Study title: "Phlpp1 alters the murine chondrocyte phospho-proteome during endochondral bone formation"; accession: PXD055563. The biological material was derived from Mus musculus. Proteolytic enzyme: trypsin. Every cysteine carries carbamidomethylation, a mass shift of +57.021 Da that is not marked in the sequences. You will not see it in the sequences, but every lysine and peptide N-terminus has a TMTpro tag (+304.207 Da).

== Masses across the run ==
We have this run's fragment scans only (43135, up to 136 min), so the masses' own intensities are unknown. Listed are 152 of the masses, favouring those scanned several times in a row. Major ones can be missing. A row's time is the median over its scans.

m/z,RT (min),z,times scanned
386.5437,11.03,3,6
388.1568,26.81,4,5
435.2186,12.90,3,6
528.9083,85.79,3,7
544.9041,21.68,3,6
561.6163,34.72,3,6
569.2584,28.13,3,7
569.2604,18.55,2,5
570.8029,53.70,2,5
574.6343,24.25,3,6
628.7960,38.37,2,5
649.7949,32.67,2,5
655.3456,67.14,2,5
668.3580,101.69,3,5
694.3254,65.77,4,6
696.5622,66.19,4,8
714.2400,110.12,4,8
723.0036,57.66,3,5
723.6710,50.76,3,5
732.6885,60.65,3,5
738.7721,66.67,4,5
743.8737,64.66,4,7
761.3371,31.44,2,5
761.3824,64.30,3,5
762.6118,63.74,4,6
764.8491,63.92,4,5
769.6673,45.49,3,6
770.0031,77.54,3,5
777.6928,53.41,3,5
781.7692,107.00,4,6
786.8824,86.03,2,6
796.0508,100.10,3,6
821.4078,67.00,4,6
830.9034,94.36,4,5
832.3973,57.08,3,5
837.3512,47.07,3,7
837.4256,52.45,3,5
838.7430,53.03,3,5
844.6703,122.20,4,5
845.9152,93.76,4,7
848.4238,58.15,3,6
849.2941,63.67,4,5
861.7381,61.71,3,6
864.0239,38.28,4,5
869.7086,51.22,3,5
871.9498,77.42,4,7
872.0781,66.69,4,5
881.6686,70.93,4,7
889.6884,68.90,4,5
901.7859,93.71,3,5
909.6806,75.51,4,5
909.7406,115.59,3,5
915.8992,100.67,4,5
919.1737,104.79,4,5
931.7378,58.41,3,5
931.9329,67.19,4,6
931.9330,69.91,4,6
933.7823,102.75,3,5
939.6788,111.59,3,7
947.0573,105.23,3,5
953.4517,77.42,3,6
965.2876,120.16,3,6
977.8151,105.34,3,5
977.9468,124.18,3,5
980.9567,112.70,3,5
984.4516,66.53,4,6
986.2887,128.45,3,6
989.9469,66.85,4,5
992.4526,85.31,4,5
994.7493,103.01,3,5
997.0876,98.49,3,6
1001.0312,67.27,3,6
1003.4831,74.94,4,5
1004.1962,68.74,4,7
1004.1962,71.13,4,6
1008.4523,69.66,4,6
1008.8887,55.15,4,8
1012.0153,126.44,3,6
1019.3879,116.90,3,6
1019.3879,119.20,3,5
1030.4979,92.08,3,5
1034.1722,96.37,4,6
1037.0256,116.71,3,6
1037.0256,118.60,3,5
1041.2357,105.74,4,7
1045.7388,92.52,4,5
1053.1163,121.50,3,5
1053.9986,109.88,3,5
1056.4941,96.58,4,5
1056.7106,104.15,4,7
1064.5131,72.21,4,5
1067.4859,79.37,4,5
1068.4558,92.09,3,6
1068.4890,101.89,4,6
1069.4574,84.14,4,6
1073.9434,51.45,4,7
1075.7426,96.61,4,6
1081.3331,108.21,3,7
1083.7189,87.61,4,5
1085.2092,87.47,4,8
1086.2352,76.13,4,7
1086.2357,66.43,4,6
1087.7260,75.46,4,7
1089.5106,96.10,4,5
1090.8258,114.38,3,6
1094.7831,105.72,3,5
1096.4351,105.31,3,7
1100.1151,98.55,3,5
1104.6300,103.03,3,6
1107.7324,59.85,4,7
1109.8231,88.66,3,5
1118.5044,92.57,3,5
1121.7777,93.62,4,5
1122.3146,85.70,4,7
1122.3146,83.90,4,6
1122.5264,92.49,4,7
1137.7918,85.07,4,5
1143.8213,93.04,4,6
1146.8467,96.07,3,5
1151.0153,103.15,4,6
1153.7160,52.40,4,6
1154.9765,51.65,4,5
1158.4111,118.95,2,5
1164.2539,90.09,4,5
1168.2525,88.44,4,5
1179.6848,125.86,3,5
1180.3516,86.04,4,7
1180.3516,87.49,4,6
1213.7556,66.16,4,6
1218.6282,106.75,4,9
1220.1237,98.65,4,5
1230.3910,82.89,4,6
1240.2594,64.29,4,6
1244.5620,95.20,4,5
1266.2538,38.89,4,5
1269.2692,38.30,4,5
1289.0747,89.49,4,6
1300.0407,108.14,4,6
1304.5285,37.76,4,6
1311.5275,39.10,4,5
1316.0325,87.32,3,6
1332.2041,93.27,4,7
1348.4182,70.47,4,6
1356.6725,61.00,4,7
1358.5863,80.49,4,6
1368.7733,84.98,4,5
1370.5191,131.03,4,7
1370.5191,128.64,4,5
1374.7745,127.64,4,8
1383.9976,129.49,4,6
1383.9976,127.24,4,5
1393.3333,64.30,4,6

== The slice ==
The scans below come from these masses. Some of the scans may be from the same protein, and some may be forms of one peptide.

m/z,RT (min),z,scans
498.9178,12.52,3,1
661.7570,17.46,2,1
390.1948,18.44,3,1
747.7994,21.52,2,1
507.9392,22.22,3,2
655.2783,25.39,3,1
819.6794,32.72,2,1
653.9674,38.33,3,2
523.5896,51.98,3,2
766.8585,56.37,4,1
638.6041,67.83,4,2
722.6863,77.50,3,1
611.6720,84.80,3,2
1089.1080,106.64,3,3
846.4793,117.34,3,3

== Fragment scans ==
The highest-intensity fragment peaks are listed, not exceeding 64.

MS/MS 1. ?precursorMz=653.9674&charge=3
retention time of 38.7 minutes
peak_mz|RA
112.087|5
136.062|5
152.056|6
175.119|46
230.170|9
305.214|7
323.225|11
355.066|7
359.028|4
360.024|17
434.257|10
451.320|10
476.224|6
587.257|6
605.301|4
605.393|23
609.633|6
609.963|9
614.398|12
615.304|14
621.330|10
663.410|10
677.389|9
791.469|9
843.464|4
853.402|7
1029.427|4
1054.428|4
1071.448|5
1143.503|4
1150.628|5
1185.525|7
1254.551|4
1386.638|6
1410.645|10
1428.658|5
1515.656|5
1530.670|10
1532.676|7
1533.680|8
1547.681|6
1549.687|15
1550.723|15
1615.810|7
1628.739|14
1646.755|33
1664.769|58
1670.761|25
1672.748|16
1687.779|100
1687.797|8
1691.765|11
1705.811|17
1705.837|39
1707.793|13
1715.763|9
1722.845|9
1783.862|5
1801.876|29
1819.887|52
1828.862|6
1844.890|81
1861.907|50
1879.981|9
Matched peaks: 112.087 (imm. R-NH3) | 175.119 (y1+) | 305.214 (intact tag) | 434.257 (b1+) | 476.224 (y3+) | 587.257 (y4-H2O+) | 677.389 (b3+) | 843.464 (b5-H3PO4+) | 1185.525 (y9-H3PO4+) | 1428.658 (y11-H3PO4+) | 1670.761 (b10+) | 1687.797 (b11-H3PO4+)
Match: ESRPS[Phospho]EEREWDR
Match confidence: probable, 85%
From: Eukaryotic translation initiation factor 3 subunit A (Eif3a, P23116)

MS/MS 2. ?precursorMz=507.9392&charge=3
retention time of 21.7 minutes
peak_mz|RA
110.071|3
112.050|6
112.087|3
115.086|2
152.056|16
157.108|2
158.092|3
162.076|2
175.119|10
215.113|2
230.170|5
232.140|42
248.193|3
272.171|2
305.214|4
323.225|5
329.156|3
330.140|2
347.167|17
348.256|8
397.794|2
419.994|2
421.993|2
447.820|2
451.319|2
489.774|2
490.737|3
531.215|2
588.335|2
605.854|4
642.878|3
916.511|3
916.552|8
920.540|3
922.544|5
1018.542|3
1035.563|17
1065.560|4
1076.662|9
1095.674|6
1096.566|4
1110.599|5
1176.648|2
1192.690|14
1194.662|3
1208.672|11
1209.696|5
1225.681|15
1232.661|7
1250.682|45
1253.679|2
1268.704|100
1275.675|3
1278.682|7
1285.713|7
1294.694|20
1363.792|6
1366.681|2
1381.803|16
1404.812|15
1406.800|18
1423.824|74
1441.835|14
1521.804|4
Matched peaks: 112.087 (imm. R-NH3) | 157.108 (y1-H2O+) | 158.092 (y1-NH3+) | 175.119 (y1+) | 215.113 (y2-NH3+) | 232.140 (y2+) | 305.214 (intact tag) | 329.156 (y3-H2O+) | 330.140 (y3-NH3+) | 347.167 (y3+) | 531.215 (y5-H3PO4+) | 588.335 (b4++) | 1192.690 (b5-H3PO4+) | 1521.804 (precursor+)
Match: RKS[Phospho]DDGR
Match confidence: probable, 85%
From: Arginine/serine-rich coiled-coil protein 2 (Rsrc2, S4R2L4)

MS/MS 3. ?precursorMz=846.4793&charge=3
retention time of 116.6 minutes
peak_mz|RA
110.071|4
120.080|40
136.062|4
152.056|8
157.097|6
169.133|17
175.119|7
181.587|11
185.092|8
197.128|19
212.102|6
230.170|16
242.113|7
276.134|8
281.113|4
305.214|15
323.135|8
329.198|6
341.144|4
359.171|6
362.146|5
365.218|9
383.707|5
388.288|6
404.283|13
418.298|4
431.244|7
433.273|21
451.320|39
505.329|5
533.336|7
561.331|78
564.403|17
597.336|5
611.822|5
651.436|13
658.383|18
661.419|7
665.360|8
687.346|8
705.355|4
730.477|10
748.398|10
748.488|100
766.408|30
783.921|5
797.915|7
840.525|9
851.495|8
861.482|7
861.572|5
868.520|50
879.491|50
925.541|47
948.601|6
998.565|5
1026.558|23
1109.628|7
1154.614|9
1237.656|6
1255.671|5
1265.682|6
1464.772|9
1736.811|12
Matched peaks: 157.097 (internal PS-CO) | 185.092 (internal PS) | 242.113 (internal GPS) | 305.214 (intact tag) | 365.218 (internal PPLG) | 433.273 (b1+) | 451.320 (y1+) | 533.336 (a2+) | 561.331 (b2+) | 564.403 (y2+) | 651.436 (y3+) | 658.383 (b3+) | 730.477 (y4-H2O+) | 748.488 (y4+) | 840.525 (a5+) | 851.495 (b5-NH3+) | 861.572 (y5+) | 868.520 (b5+) | 925.541 (b6+) | 948.601 (y6+) | 1109.628 (b8+) | 1265.682 (b10-H3PO4+)
Match: QQPPLGPSS[Phospho]SLLSLPSLK
Match confidence: possible, 50%
Next best: QQPPLGPSSS[Phospho]LLSLPSLK [possible, 45%]
From: TBC1 domain family member 10B (Tbc1d10b, Q8BHL3)

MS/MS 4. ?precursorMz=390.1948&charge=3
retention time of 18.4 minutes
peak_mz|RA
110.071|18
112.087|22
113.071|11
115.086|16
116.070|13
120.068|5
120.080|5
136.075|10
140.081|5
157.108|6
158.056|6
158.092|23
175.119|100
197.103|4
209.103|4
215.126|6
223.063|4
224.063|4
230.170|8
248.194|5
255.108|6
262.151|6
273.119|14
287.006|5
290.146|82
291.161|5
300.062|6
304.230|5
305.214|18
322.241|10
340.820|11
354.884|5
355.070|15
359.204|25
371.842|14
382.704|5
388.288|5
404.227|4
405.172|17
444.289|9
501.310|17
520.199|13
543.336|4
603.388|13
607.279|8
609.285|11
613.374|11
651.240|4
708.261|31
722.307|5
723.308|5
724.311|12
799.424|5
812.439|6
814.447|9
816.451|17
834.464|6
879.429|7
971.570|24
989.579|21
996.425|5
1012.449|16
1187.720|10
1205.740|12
Matched peaks: 112.087 (imm. R-NH3) | 157.108 (y1-H2O+) | 158.092 (y1-NH3+) | 175.119 (y1+) | 273.119 (y2-NH3+) | 290.146 (y2+) | 305.214 (intact tag) | 382.704 (b4++) | 405.172 (y3+) | 501.310 (b2-NH3+) | 520.199 (y4+) | 651.240 (y5+) | 708.261 (y6+) | 879.429 (b5+)
Match: RGMDDDR
Match confidence: confident, 99%
From: Eukaryotic translation initiation factor 3 subunit A (Eif3a, P23116)

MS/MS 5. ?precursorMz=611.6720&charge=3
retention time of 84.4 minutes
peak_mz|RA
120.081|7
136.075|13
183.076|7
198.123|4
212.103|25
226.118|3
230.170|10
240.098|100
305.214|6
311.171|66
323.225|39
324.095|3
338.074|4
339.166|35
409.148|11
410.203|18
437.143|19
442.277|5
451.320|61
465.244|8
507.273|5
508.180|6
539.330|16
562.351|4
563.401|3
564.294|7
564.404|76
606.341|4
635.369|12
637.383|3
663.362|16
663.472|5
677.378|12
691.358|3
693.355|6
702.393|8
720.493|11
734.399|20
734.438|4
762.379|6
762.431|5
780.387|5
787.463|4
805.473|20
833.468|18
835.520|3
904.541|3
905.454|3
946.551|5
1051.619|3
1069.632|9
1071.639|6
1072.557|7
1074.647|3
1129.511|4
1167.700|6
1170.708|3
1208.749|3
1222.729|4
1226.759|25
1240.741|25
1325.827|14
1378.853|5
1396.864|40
Matched peaks: 305.214 (intact tag) | 451.320 (y1+) | 564.294 (y7++) | 564.404 (y2+) | 787.463 (b5-H2O+) | 805.473 (b5+)
Match: SQSVVDPT[Phospho]ALK
Match confidence: likely, 80%
Next best: SQS[Phospho]VVDPTALK [unlikely, 5%]
From: Clavesin-2 (Clvs2, Q8BG92)

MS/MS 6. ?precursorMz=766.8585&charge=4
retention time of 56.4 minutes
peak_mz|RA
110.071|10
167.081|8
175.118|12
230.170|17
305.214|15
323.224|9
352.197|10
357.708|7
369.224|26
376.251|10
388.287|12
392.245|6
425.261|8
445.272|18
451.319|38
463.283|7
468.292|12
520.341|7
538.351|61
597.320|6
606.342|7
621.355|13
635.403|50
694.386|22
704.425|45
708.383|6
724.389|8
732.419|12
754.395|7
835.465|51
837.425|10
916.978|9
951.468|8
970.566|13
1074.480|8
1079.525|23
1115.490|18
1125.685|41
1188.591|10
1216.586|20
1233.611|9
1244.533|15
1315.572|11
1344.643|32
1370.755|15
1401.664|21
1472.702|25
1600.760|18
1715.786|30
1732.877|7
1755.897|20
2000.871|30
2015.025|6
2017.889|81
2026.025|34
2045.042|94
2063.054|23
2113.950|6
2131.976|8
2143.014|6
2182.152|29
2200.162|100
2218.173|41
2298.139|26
Matched peaks: 110.071 (imm. H) | 305.214 (intact tag) | 392.245 (b1+) | 451.319 (y1+) | 520.341 (y2-H2O+) | 538.351 (y2+) | 621.355 (b3+) | 635.403 (y3+) | 704.425 (y4-H3PO4+) | 708.383 (b4+) | 835.465 (y5-H3PO4+) | 837.425 (b5+) | 951.468 (b6+) | 1079.525 (b7+) | 1188.591 (a8+) | 1216.586 (b8+) | 1344.643 (b9+) | 1401.664 (b10+) | 1472.702 (b11+) | 1600.760 (b12+) | 1715.786 (b13+) | 2000.871 (b16-H2O+) | 2113.950 (y16+) | 2131.976 (b17+)
Match: STQSENQHQGAQDTSDLMS[Phospho]PSK
Match confidence: confident, 99%
From: Integrator complex subunit 10 (Ints10, Q8K2A7)

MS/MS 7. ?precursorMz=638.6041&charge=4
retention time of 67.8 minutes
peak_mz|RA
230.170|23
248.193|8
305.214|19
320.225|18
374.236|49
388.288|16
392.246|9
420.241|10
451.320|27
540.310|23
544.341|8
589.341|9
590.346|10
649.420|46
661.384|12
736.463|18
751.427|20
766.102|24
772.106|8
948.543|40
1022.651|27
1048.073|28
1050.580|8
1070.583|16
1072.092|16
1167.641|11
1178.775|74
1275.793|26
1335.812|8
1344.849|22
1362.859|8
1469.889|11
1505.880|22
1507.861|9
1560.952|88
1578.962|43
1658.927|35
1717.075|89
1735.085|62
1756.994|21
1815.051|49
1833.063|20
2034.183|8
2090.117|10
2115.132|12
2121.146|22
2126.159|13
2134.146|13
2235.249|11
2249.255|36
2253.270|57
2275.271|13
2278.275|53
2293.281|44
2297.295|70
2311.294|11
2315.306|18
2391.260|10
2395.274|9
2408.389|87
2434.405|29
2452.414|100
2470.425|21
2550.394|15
Matched peaks: 305.214 (intact tag) | 392.246 (a1+) | 420.241 (b1+) | 451.320 (y1+) | 590.346 (b3+) | 661.384 (b4+) | 736.463 (y3+) | 948.543 (y5+) | 1335.812 (b7+) | 1505.880 (b9-H3PO4+) | 2034.183 (y13-H3PO4+) | 2115.132 (y13-NH3+)
Match: DGLALEKTS[Phospho]PDREK
Match confidence: likely, 80%
Next best: DGLALEKT[Phospho]SPDREK [unlikely, 10%]
From: Arginine/serine-rich coiled-coil protein 2 (Rsrc2, S4R2L4)

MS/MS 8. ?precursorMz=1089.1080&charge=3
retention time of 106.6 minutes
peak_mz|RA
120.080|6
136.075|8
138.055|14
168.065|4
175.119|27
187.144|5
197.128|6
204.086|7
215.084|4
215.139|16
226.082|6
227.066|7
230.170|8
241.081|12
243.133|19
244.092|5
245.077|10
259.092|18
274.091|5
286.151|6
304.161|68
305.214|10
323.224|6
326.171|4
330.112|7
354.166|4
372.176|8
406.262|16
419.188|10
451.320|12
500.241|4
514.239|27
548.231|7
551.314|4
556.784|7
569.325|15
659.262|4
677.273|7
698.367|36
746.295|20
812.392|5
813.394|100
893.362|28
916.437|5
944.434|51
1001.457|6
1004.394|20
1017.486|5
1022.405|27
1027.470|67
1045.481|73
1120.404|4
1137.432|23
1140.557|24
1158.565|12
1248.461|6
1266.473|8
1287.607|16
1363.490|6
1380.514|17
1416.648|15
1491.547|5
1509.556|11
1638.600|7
Matched peaks: 120.080 (imm. F) | 136.075 (imm. Y) | 175.119 (y1+) | 187.144 (internal TL-CO) | 197.128 (internal TL-H2O) | 215.139 (internal TL) | 226.082 (internal EN-H2O) | 227.066 (internal ED-H2O) | 241.081 (internal EE-H2O) | 243.133 (internal LE) | 244.092 (internal EN) | 245.077 (internal ED) | 259.092 (internal EE) | 286.151 (y2-H2O+) | 304.161 (y2+) | 305.214 (intact tag) | 354.166 (internal LEE-H2O) | 372.176 (internal LEE) | 406.262 (b1+) | 419.188 (y3+) | 548.231 (y4+) | 551.314 (b2-H2O+) | 569.325 (b2+) | 659.262 (y5-H2O+) | 677.273 (y5+) | 698.367 (b3+) | 746.295 (y6-H3PO4+) | 813.394 (b4+) | 893.362 (y7-H3PO4+) | 916.437 (a5+) | 944.434 (b5+) | 1017.486 (a6+) | 1022.405 (y8-H3PO4+) | 1027.470 (b6-H2O+) | 1045.481 (b6+) | 1137.432 (y9-H3PO4+) | 1140.557 (b7-H2O+) | 1158.565 (b7+) | 1266.473 (y10-H3PO4+) | 1287.607 (b8+) | 1380.514 (y11-H3PO4+) | 1416.648 (b9+) | 1509.556 (y12-H3PO4+) | 1638.600 (y13-H3PO4+)
Match: TYEDMTLEELEENEDEFS[Phospho]EEDER
Match confidence: confident, 99%
From: Phosducin-like protein 3 (Pdcl3, Q8BVF2)

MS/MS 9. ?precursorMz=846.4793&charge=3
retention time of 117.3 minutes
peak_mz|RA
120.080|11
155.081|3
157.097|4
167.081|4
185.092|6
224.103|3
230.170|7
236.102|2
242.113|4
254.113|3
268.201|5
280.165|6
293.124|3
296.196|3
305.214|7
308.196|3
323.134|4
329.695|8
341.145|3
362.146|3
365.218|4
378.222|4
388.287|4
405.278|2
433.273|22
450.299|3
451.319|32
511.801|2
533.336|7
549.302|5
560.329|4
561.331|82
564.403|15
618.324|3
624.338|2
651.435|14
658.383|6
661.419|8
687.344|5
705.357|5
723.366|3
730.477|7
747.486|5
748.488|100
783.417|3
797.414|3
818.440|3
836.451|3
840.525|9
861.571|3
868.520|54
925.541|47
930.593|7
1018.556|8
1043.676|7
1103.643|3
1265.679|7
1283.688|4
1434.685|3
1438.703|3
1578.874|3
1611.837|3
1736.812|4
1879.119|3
Matched peaks: 155.081 (internal GP) | 157.097 (internal PS-CO) | 167.081 (internal PS-H2O) | 185.092 (internal PS) | 224.103 (internal GPS-H2O) | 242.113 (internal GPS) | 305.214 (intact tag) | 308.196 (internal PPL) | 365.218 (internal PPLG) | 405.278 (a1+) | 433.273 (b1+) | 451.319 (y1+) | 533.336 (a2+) | 549.302 (internal PPLGPS) | 561.331 (b2+) | 564.403 (y2+) | 651.435 (y3+) | 658.383 (b3+) | 730.477 (y4-H2O+) | 748.488 (y4+) | 840.525 (a5+) | 861.571 (y5+) | 868.520 (b5+) | 925.541 (b6+) | 930.593 (y6-H3PO4+) | 1043.676 (y7-H3PO4+) | 1265.679 (b10-H2O+) | 1283.688 (b10+) | 1578.874 (b13-H3PO4+) | 1879.119 (y16-H3PO4+)
Match: QQPPLGPSSSLLS[Phospho]LPSLK
Match confidence: confident, 98%
From: TBC1 domain family member 10B (Tbc1d10b, Q8BHL3)

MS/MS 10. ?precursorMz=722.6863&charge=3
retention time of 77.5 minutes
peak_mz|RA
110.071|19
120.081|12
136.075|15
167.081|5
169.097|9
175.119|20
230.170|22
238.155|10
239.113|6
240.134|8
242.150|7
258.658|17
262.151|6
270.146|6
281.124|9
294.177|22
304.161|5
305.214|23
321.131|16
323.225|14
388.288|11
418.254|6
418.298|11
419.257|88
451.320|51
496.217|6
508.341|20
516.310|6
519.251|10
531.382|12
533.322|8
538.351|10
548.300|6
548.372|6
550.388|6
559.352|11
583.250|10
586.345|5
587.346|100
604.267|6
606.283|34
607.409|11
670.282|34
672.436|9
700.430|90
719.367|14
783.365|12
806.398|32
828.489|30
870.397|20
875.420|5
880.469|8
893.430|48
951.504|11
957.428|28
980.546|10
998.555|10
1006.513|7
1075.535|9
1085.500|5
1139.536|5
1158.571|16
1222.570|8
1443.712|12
Matched peaks: 169.097 (internal PA) | 175.119 (y1+) | 242.150 (internal LQ) | 262.151 (y2+) | 305.214 (intact tag) | 419.257 (b1+) | 496.217 (y4+) | 516.310 (b2+) | 519.251 (y5-CH4SO+) | 559.352 (a3+) | 583.250 (y5+) | 587.346 (b3+) | 606.283 (y6-CH4SO+) | 670.282 (y6+) | 672.436 (a4+) | 700.430 (b4+) | 719.367 (y7-CH4SO+) | 783.365 (y7+) | 806.398 (y8-CH4SO+) | 828.489 (b5+) | 870.397 (y8+) | 893.430 (y9-CH4SO+) | 957.428 (y9+) | 998.555 (b7-H3PO4+) | 1006.513 (y10-CH4SO+) | 1139.536 (y11-H3PO4+)
Match: NPALQTS[Phospho]LSSLSSSM[Oxidation]SR
Match confidence: likely, 80%
Next best: NPALQT[Phospho]SLSSLSSSM[Oxidation]SR [unlikely, 20%]
From: Palmitoyltransferase ZDHHC8 (Zdhhc8, Q5Y5T5)

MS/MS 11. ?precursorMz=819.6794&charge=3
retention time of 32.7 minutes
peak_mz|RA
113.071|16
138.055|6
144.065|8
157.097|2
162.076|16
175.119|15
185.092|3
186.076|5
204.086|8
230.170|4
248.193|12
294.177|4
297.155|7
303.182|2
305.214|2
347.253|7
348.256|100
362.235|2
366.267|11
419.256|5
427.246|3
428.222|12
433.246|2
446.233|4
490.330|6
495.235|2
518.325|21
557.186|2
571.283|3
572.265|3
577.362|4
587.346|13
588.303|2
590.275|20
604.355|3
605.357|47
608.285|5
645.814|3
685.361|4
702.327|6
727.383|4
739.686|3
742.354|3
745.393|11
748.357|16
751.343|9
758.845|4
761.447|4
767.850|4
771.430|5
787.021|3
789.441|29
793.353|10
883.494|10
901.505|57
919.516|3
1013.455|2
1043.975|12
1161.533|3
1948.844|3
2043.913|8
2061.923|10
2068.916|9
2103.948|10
Matched peaks: 175.119 (y1+) | 305.214 (intact tag) | 348.256 (a1+) | 428.222 (b5++) | 588.303 (b9-H3PO4++) | 645.814 (b10-H3PO4++) | 727.383 (y6-H3PO4+) | 767.850 (b12-H3PO4++) | 787.021 (precursor-H3PO4+++)
Match: AS[Phospho]VRGSSEDDEDTRT[Phospho]PDR
Match confidence: possible, 45%
Next best: ASVRGS[Phospho]SEDDEDTRT[Phospho]PDR [unlikely, 15%]; ASVRGSS[Phospho]EDDEDTRT[Phospho]PDR [unlikely, 10%]; AS[Phospho]VRGSSEDDEDT[Phospho]RTPDR [unlikely, 10%]
From: LEM domain-containing protein 2 (Lemd2, Q6DVA0), if the peptide is right

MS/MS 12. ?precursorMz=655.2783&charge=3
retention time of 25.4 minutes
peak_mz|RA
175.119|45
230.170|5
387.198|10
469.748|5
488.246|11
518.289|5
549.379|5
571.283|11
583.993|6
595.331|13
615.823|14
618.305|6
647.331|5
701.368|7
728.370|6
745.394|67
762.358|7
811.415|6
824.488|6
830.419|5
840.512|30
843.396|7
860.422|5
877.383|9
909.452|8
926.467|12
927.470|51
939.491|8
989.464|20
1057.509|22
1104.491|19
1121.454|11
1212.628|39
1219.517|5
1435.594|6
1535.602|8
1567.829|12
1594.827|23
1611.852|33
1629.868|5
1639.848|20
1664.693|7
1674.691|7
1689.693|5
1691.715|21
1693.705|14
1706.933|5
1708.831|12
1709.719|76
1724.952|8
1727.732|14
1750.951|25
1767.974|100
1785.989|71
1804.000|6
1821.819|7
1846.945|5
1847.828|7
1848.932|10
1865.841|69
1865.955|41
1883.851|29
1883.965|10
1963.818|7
Matched peaks: 175.119 (y1+) | 387.198 (y3+) | 488.246 (y4+) | 518.289 (b3-H3PO4+) | 647.331 (b4-H3PO4+) | 728.370 (y6-NH3+) | 745.394 (y6+) | 762.358 (b5-H3PO4+) | 843.396 (y7-NH3+) | 860.422 (y7+) | 877.383 (b6-H3PO4+) | 989.464 (y8+) | 1104.491 (y9+) | 1121.454 (b8-H3PO4+) | 1219.517 (y10+) | 1435.594 (y12+) | 1674.691 (b12+) | 1691.715 (b13-H3PO4+) | 1963.818 (precursor+)
Match: GS[Phospho]SEDDEDTRTPDR
Match confidence: likely, 65%
Next best: GSS[Phospho]EDDEDTRTPDR [unlikely, 35%]
From: LEM domain-containing protein 2 (Lemd2, Q6DVA0)

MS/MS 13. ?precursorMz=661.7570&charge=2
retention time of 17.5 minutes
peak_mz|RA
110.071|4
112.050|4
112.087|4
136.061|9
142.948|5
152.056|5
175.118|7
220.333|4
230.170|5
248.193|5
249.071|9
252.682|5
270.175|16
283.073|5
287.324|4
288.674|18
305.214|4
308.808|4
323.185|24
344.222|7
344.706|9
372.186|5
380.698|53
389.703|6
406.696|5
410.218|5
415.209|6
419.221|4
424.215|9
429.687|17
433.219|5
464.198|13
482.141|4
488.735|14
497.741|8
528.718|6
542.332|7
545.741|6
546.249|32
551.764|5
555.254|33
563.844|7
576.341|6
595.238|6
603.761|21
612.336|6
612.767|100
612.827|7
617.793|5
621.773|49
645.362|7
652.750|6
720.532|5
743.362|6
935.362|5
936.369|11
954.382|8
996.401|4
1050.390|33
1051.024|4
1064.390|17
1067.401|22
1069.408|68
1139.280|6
Matched peaks: 112.087 (imm. R-NH3) | 249.071 (y2+) | 305.214 (intact tag) | 380.698 (b4-H3PO4++) | 424.215 (b5-H3PO4++) | 429.687 (b4++) | 464.198 (b5-H2O++) | 488.735 (b6-H3PO4++) | 528.718 (b6-H2O++) | 546.249 (b7-H3PO4++) | 576.341 (b2+) | 595.238 (b7++) | 612.767 (precursor-H3PO4++) | 645.362 (b3-H3PO4+) | 652.750 (precursor-H2O++)
Match: RDS[Phospho]DSEDD
Match confidence: confident, 99%
From: Phosducin-like protein 3 (Pdcl3, Q8BVF2)

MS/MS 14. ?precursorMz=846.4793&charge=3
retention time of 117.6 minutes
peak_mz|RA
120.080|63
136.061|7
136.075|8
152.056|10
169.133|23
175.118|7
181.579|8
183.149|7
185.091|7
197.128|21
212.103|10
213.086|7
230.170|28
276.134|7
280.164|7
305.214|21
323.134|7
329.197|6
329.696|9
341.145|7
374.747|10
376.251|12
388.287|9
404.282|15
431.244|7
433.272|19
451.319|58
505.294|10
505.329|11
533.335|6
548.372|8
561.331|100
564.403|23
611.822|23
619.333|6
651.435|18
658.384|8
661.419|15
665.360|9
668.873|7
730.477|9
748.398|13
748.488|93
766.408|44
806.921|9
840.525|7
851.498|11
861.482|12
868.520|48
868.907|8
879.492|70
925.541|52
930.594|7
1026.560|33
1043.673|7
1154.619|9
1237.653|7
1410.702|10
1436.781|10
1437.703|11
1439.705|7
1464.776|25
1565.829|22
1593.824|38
Same precursor as scan 9 and at about the same time. Shared peaks include scan 9's b2+, b3+, b5+, b6+, y1+, y2+, y3+ and y4+.
Matched peaks: 305.214 (intact tag) | 374.747 (y4++) | 433.272 (b1+) | 451.319 (y1+) | 533.335 (a2+) | 561.331 (b2+) | 564.403 (y2+) | 651.435 (y3+) | 658.384 (b3+) | 730.477 (y4-H2O+) | 748.488 (y4+) | 840.525 (a5+) | 851.498 (b5-NH3+) | 868.520 (b5+) | 925.541 (b6+) | 930.594 (y6-H3PO4+) | 1043.673 (y7-H3PO4+)
Match: QQPPLGPSSSLLS[Phospho]LPSLK
Match confidence: probable, 85%
From: TBC1 domain family member 10B (Tbc1d10b, Q8BHL3)

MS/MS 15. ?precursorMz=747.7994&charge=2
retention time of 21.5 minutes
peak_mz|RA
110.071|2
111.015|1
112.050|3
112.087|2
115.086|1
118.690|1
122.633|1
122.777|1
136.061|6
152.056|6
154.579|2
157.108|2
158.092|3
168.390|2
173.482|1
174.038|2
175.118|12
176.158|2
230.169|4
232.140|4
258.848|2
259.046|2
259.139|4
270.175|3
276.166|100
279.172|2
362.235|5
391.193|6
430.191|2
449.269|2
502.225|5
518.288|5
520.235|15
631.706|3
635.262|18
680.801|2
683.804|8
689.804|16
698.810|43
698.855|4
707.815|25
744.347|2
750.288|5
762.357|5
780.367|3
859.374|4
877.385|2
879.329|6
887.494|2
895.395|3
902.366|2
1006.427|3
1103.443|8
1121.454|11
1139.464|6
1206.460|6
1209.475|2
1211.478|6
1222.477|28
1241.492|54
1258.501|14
Matched peaks: 112.087 (imm. R-NH3) | 157.108 (y1-H2O+) | 158.092 (y1-NH3+) | 175.118 (y1+) | 259.139 (y2-NH3+) | 276.166 (y2+) | 362.235 (b1+) | 391.193 (y3+) | 449.269 (b2+) | 502.225 (y4-H2O+) | 518.288 (b3-H3PO4+) | 520.235 (y4+) | 635.262 (y5+) | 698.810 (precursor-H3PO4++) | 750.288 (y6+) | 762.357 (b5-H3PO4+) | 877.385 (b6-H3PO4+) | 879.329 (y7+) | 1006.427 (b7-H3PO4+) | 1121.454 (b8-H3PO4+)
Match: GSS[Phospho]EDDEDTR
Match confidence: confident, 98%
From: LEM domain-containing protein 2 (Lemd2, Q6DVA0)

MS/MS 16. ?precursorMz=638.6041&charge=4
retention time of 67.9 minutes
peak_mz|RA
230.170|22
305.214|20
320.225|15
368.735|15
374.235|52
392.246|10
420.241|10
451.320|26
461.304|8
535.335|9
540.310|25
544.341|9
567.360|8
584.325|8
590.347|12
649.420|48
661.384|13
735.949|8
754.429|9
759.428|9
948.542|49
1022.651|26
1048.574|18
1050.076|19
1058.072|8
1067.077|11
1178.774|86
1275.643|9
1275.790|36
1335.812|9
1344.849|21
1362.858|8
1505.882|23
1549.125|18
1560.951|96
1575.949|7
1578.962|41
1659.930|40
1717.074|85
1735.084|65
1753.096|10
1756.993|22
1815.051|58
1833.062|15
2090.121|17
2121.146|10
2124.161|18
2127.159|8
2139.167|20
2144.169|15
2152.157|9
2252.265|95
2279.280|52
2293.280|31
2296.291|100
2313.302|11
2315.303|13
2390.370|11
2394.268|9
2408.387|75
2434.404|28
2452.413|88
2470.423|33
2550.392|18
Matched peaks: 305.214 (intact tag) | 368.735 (y3++) | 392.246 (a1+) | 420.241 (b1+) | 451.320 (y1+) | 590.347 (b3+) | 661.384 (b4+) | 948.542 (y5+) | 1058.072 (y13-NH3++) | 1335.812 (b7+) | 1505.882 (b9-H3PO4+)
Match: DGLALEKTS[Phospho]PDREK
Match confidence: likely, 80%
Next best: DGLALEKT[Phospho]SPDREK [unlikely, 10%]
From: Arginine/serine-rich coiled-coil protein 2 (Rsrc2, S4R2L4)

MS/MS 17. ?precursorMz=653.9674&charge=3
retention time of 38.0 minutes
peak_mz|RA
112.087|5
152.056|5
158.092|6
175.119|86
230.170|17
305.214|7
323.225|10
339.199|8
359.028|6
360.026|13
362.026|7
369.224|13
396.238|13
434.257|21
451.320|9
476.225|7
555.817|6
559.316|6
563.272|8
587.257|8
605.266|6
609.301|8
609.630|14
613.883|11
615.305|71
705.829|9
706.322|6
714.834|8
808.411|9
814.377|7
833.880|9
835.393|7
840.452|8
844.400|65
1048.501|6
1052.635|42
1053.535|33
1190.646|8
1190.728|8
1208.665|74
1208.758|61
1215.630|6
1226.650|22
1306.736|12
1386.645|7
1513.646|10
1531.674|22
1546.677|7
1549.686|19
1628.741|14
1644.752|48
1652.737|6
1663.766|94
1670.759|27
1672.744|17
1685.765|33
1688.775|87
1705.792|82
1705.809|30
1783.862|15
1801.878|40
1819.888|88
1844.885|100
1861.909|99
The same precursor as scan 1. Shared peaks include scan 1's b1+, b10+, y1+ and y3+.
Matched peaks: 112.087 (imm. R-NH3) | 158.092 (y1-NH3+) | 175.119 (y1+) | 305.214 (intact tag) | 339.199 (b3++) | 434.257 (b1+) | 476.225 (y3+) | 587.257 (y4-H2O+) | 605.266 (y4+) | 714.834 (y11-H3PO4++) | 844.400 (b11-H3PO4++) | 1652.737 (b10-H2O+) | 1670.759 (b10+)
Match: ESRPS[Phospho]EEREWDR
Match confidence: possible, 55%
Next best: ES[Phospho]RPSEEREWDR [possible, 40%]
From: Eukaryotic translation initiation factor 3 subunit A (Eif3a, P23116)

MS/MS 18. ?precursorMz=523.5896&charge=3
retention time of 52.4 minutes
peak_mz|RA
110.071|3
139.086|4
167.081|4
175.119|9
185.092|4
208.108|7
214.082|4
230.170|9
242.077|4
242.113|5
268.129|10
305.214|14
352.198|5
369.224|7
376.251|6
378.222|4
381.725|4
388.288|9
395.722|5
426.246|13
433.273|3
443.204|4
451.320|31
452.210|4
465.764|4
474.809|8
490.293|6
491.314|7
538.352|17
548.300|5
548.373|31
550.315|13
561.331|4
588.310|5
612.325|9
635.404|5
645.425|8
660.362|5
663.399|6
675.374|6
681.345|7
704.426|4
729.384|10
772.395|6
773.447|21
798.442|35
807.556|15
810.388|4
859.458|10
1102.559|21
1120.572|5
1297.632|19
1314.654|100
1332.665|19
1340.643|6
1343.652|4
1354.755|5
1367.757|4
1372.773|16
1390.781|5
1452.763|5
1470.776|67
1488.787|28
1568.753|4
Matched peaks: 175.119 (y1+) | 305.214 (intact tag) | 352.198 (y3-NH3+) | 369.224 (y3+) | 376.251 (b1+) | 395.722 (b4++) | 426.246 (y4+) | 612.325 (y5+) | 681.345 (y6-H3PO4+) | 810.388 (y7-H3PO4+) | 859.458 (b5-H3PO4+) | 1102.559 (b7-H3PO4+) | 1568.753 (precursor+)
Match: AREES[Phospho]WGPPR
Match confidence: probable, 90%
From: Eukaryotic translation initiation factor 3 subunit A (Eif3a, P23116)

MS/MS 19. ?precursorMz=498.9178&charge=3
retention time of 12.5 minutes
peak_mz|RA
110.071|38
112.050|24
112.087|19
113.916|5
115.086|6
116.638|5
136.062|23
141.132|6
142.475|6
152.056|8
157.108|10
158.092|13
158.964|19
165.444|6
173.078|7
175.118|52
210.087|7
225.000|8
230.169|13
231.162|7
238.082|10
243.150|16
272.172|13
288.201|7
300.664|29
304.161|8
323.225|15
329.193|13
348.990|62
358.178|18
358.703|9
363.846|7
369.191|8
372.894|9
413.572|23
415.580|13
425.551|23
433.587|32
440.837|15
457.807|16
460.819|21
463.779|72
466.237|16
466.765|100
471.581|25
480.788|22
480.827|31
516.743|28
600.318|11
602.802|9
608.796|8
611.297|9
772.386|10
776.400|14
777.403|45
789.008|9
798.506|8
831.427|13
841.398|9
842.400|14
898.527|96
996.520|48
Matched peaks: 112.087 (imm. R-NH3) | 157.108 (y1-H2O+) | 158.092 (y1-NH3+) | 175.118 (y1+) | 231.162 (b1++) | 243.150 (y4++) | 272.172 (y2+) | 300.664 (y5++) | 329.193 (y3+) | 358.178 (y6++) | 600.318 (y5+) | 831.427 (b5-CH4SO+)
Match: RGM[Oxidation]DDDRGPR
Match confidence: probable, 90%
From: Eukaryotic translation initiation factor 3 subunit A (Eif3a, P23116)

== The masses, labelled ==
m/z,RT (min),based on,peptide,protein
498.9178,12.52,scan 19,RGM[Oxidation]DDDRGPR,Eif3a
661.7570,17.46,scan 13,RDS[Phospho]DSEDD,Pdcl3
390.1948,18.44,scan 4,RGMDDDR,Eif3a
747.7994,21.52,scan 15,GSS[Phospho]EDDEDTR,Lemd2
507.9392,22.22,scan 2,RKS[Phospho]DDGR,Rsrc2
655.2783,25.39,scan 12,GS[Phospho]SEDDEDTRTPDR (site uncertain),Lemd2
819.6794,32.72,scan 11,AS[Phospho]VRGSSEDDEDTRT[Phospho]PDR (only a guess),"Lemd2, if the peptide is right"
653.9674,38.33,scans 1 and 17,ESRPS[Phospho]EEREWDR,Eif3a
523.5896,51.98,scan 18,AREES[Phospho]WGPPR,Eif3a
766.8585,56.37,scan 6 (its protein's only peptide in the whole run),STQSENQHQGAQDTSDLMS[Phospho]PSK,Ints10 (rests on one peptide)
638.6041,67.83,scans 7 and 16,DGLALEKTS[Phospho]PDREK (site uncertain),Rsrc2
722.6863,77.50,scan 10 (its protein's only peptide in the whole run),NPALQTS[Phospho]LSSLSSSM[Oxidation]SR (site uncertain),Zdhhc8 (rests on one peptide)
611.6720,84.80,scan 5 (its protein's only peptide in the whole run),SQSVVDPT[Phospho]ALK (site uncertain),Clvs2 (rests on one peptide)
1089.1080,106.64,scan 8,TYEDMTLEELEENEDEFS[Phospho]EEDER,Pdcl3
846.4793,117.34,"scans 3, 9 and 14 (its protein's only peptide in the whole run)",QQPPLGPSSSLLS[Phospho]LPSLK,Tbc1d10b (rests on one peptide)

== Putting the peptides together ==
- Scans 1, 4, 17, 18 and 19: 4 peptides of Eukaryotic translation initiation factor 3 subunit A (Eif3a, P23116). These scans cover residues 1040-1049 and 1145-1166 of its 1344 residues.
- Scans 2, 7 and 16: 2 peptides of Arginine/serine-rich coiled-coil protein 2 (Rsrc2, S4R2L4). These scans cover residues 9-22 and 52-58 of its 434 residues.
- Scans 8 and 13: 2 peptides of Phosducin-like protein 3 (Pdcl3, Q8BVF2). These scans cover residues 48-70 and 233-240 of its 240 residues.
- Scans 12 and 15: 2 peptides of LEM domain-containing protein 2 (Lemd2, Q6DVA0). These scans cover residues 148-161 of its 511 residues. Scan 11 may belong here too.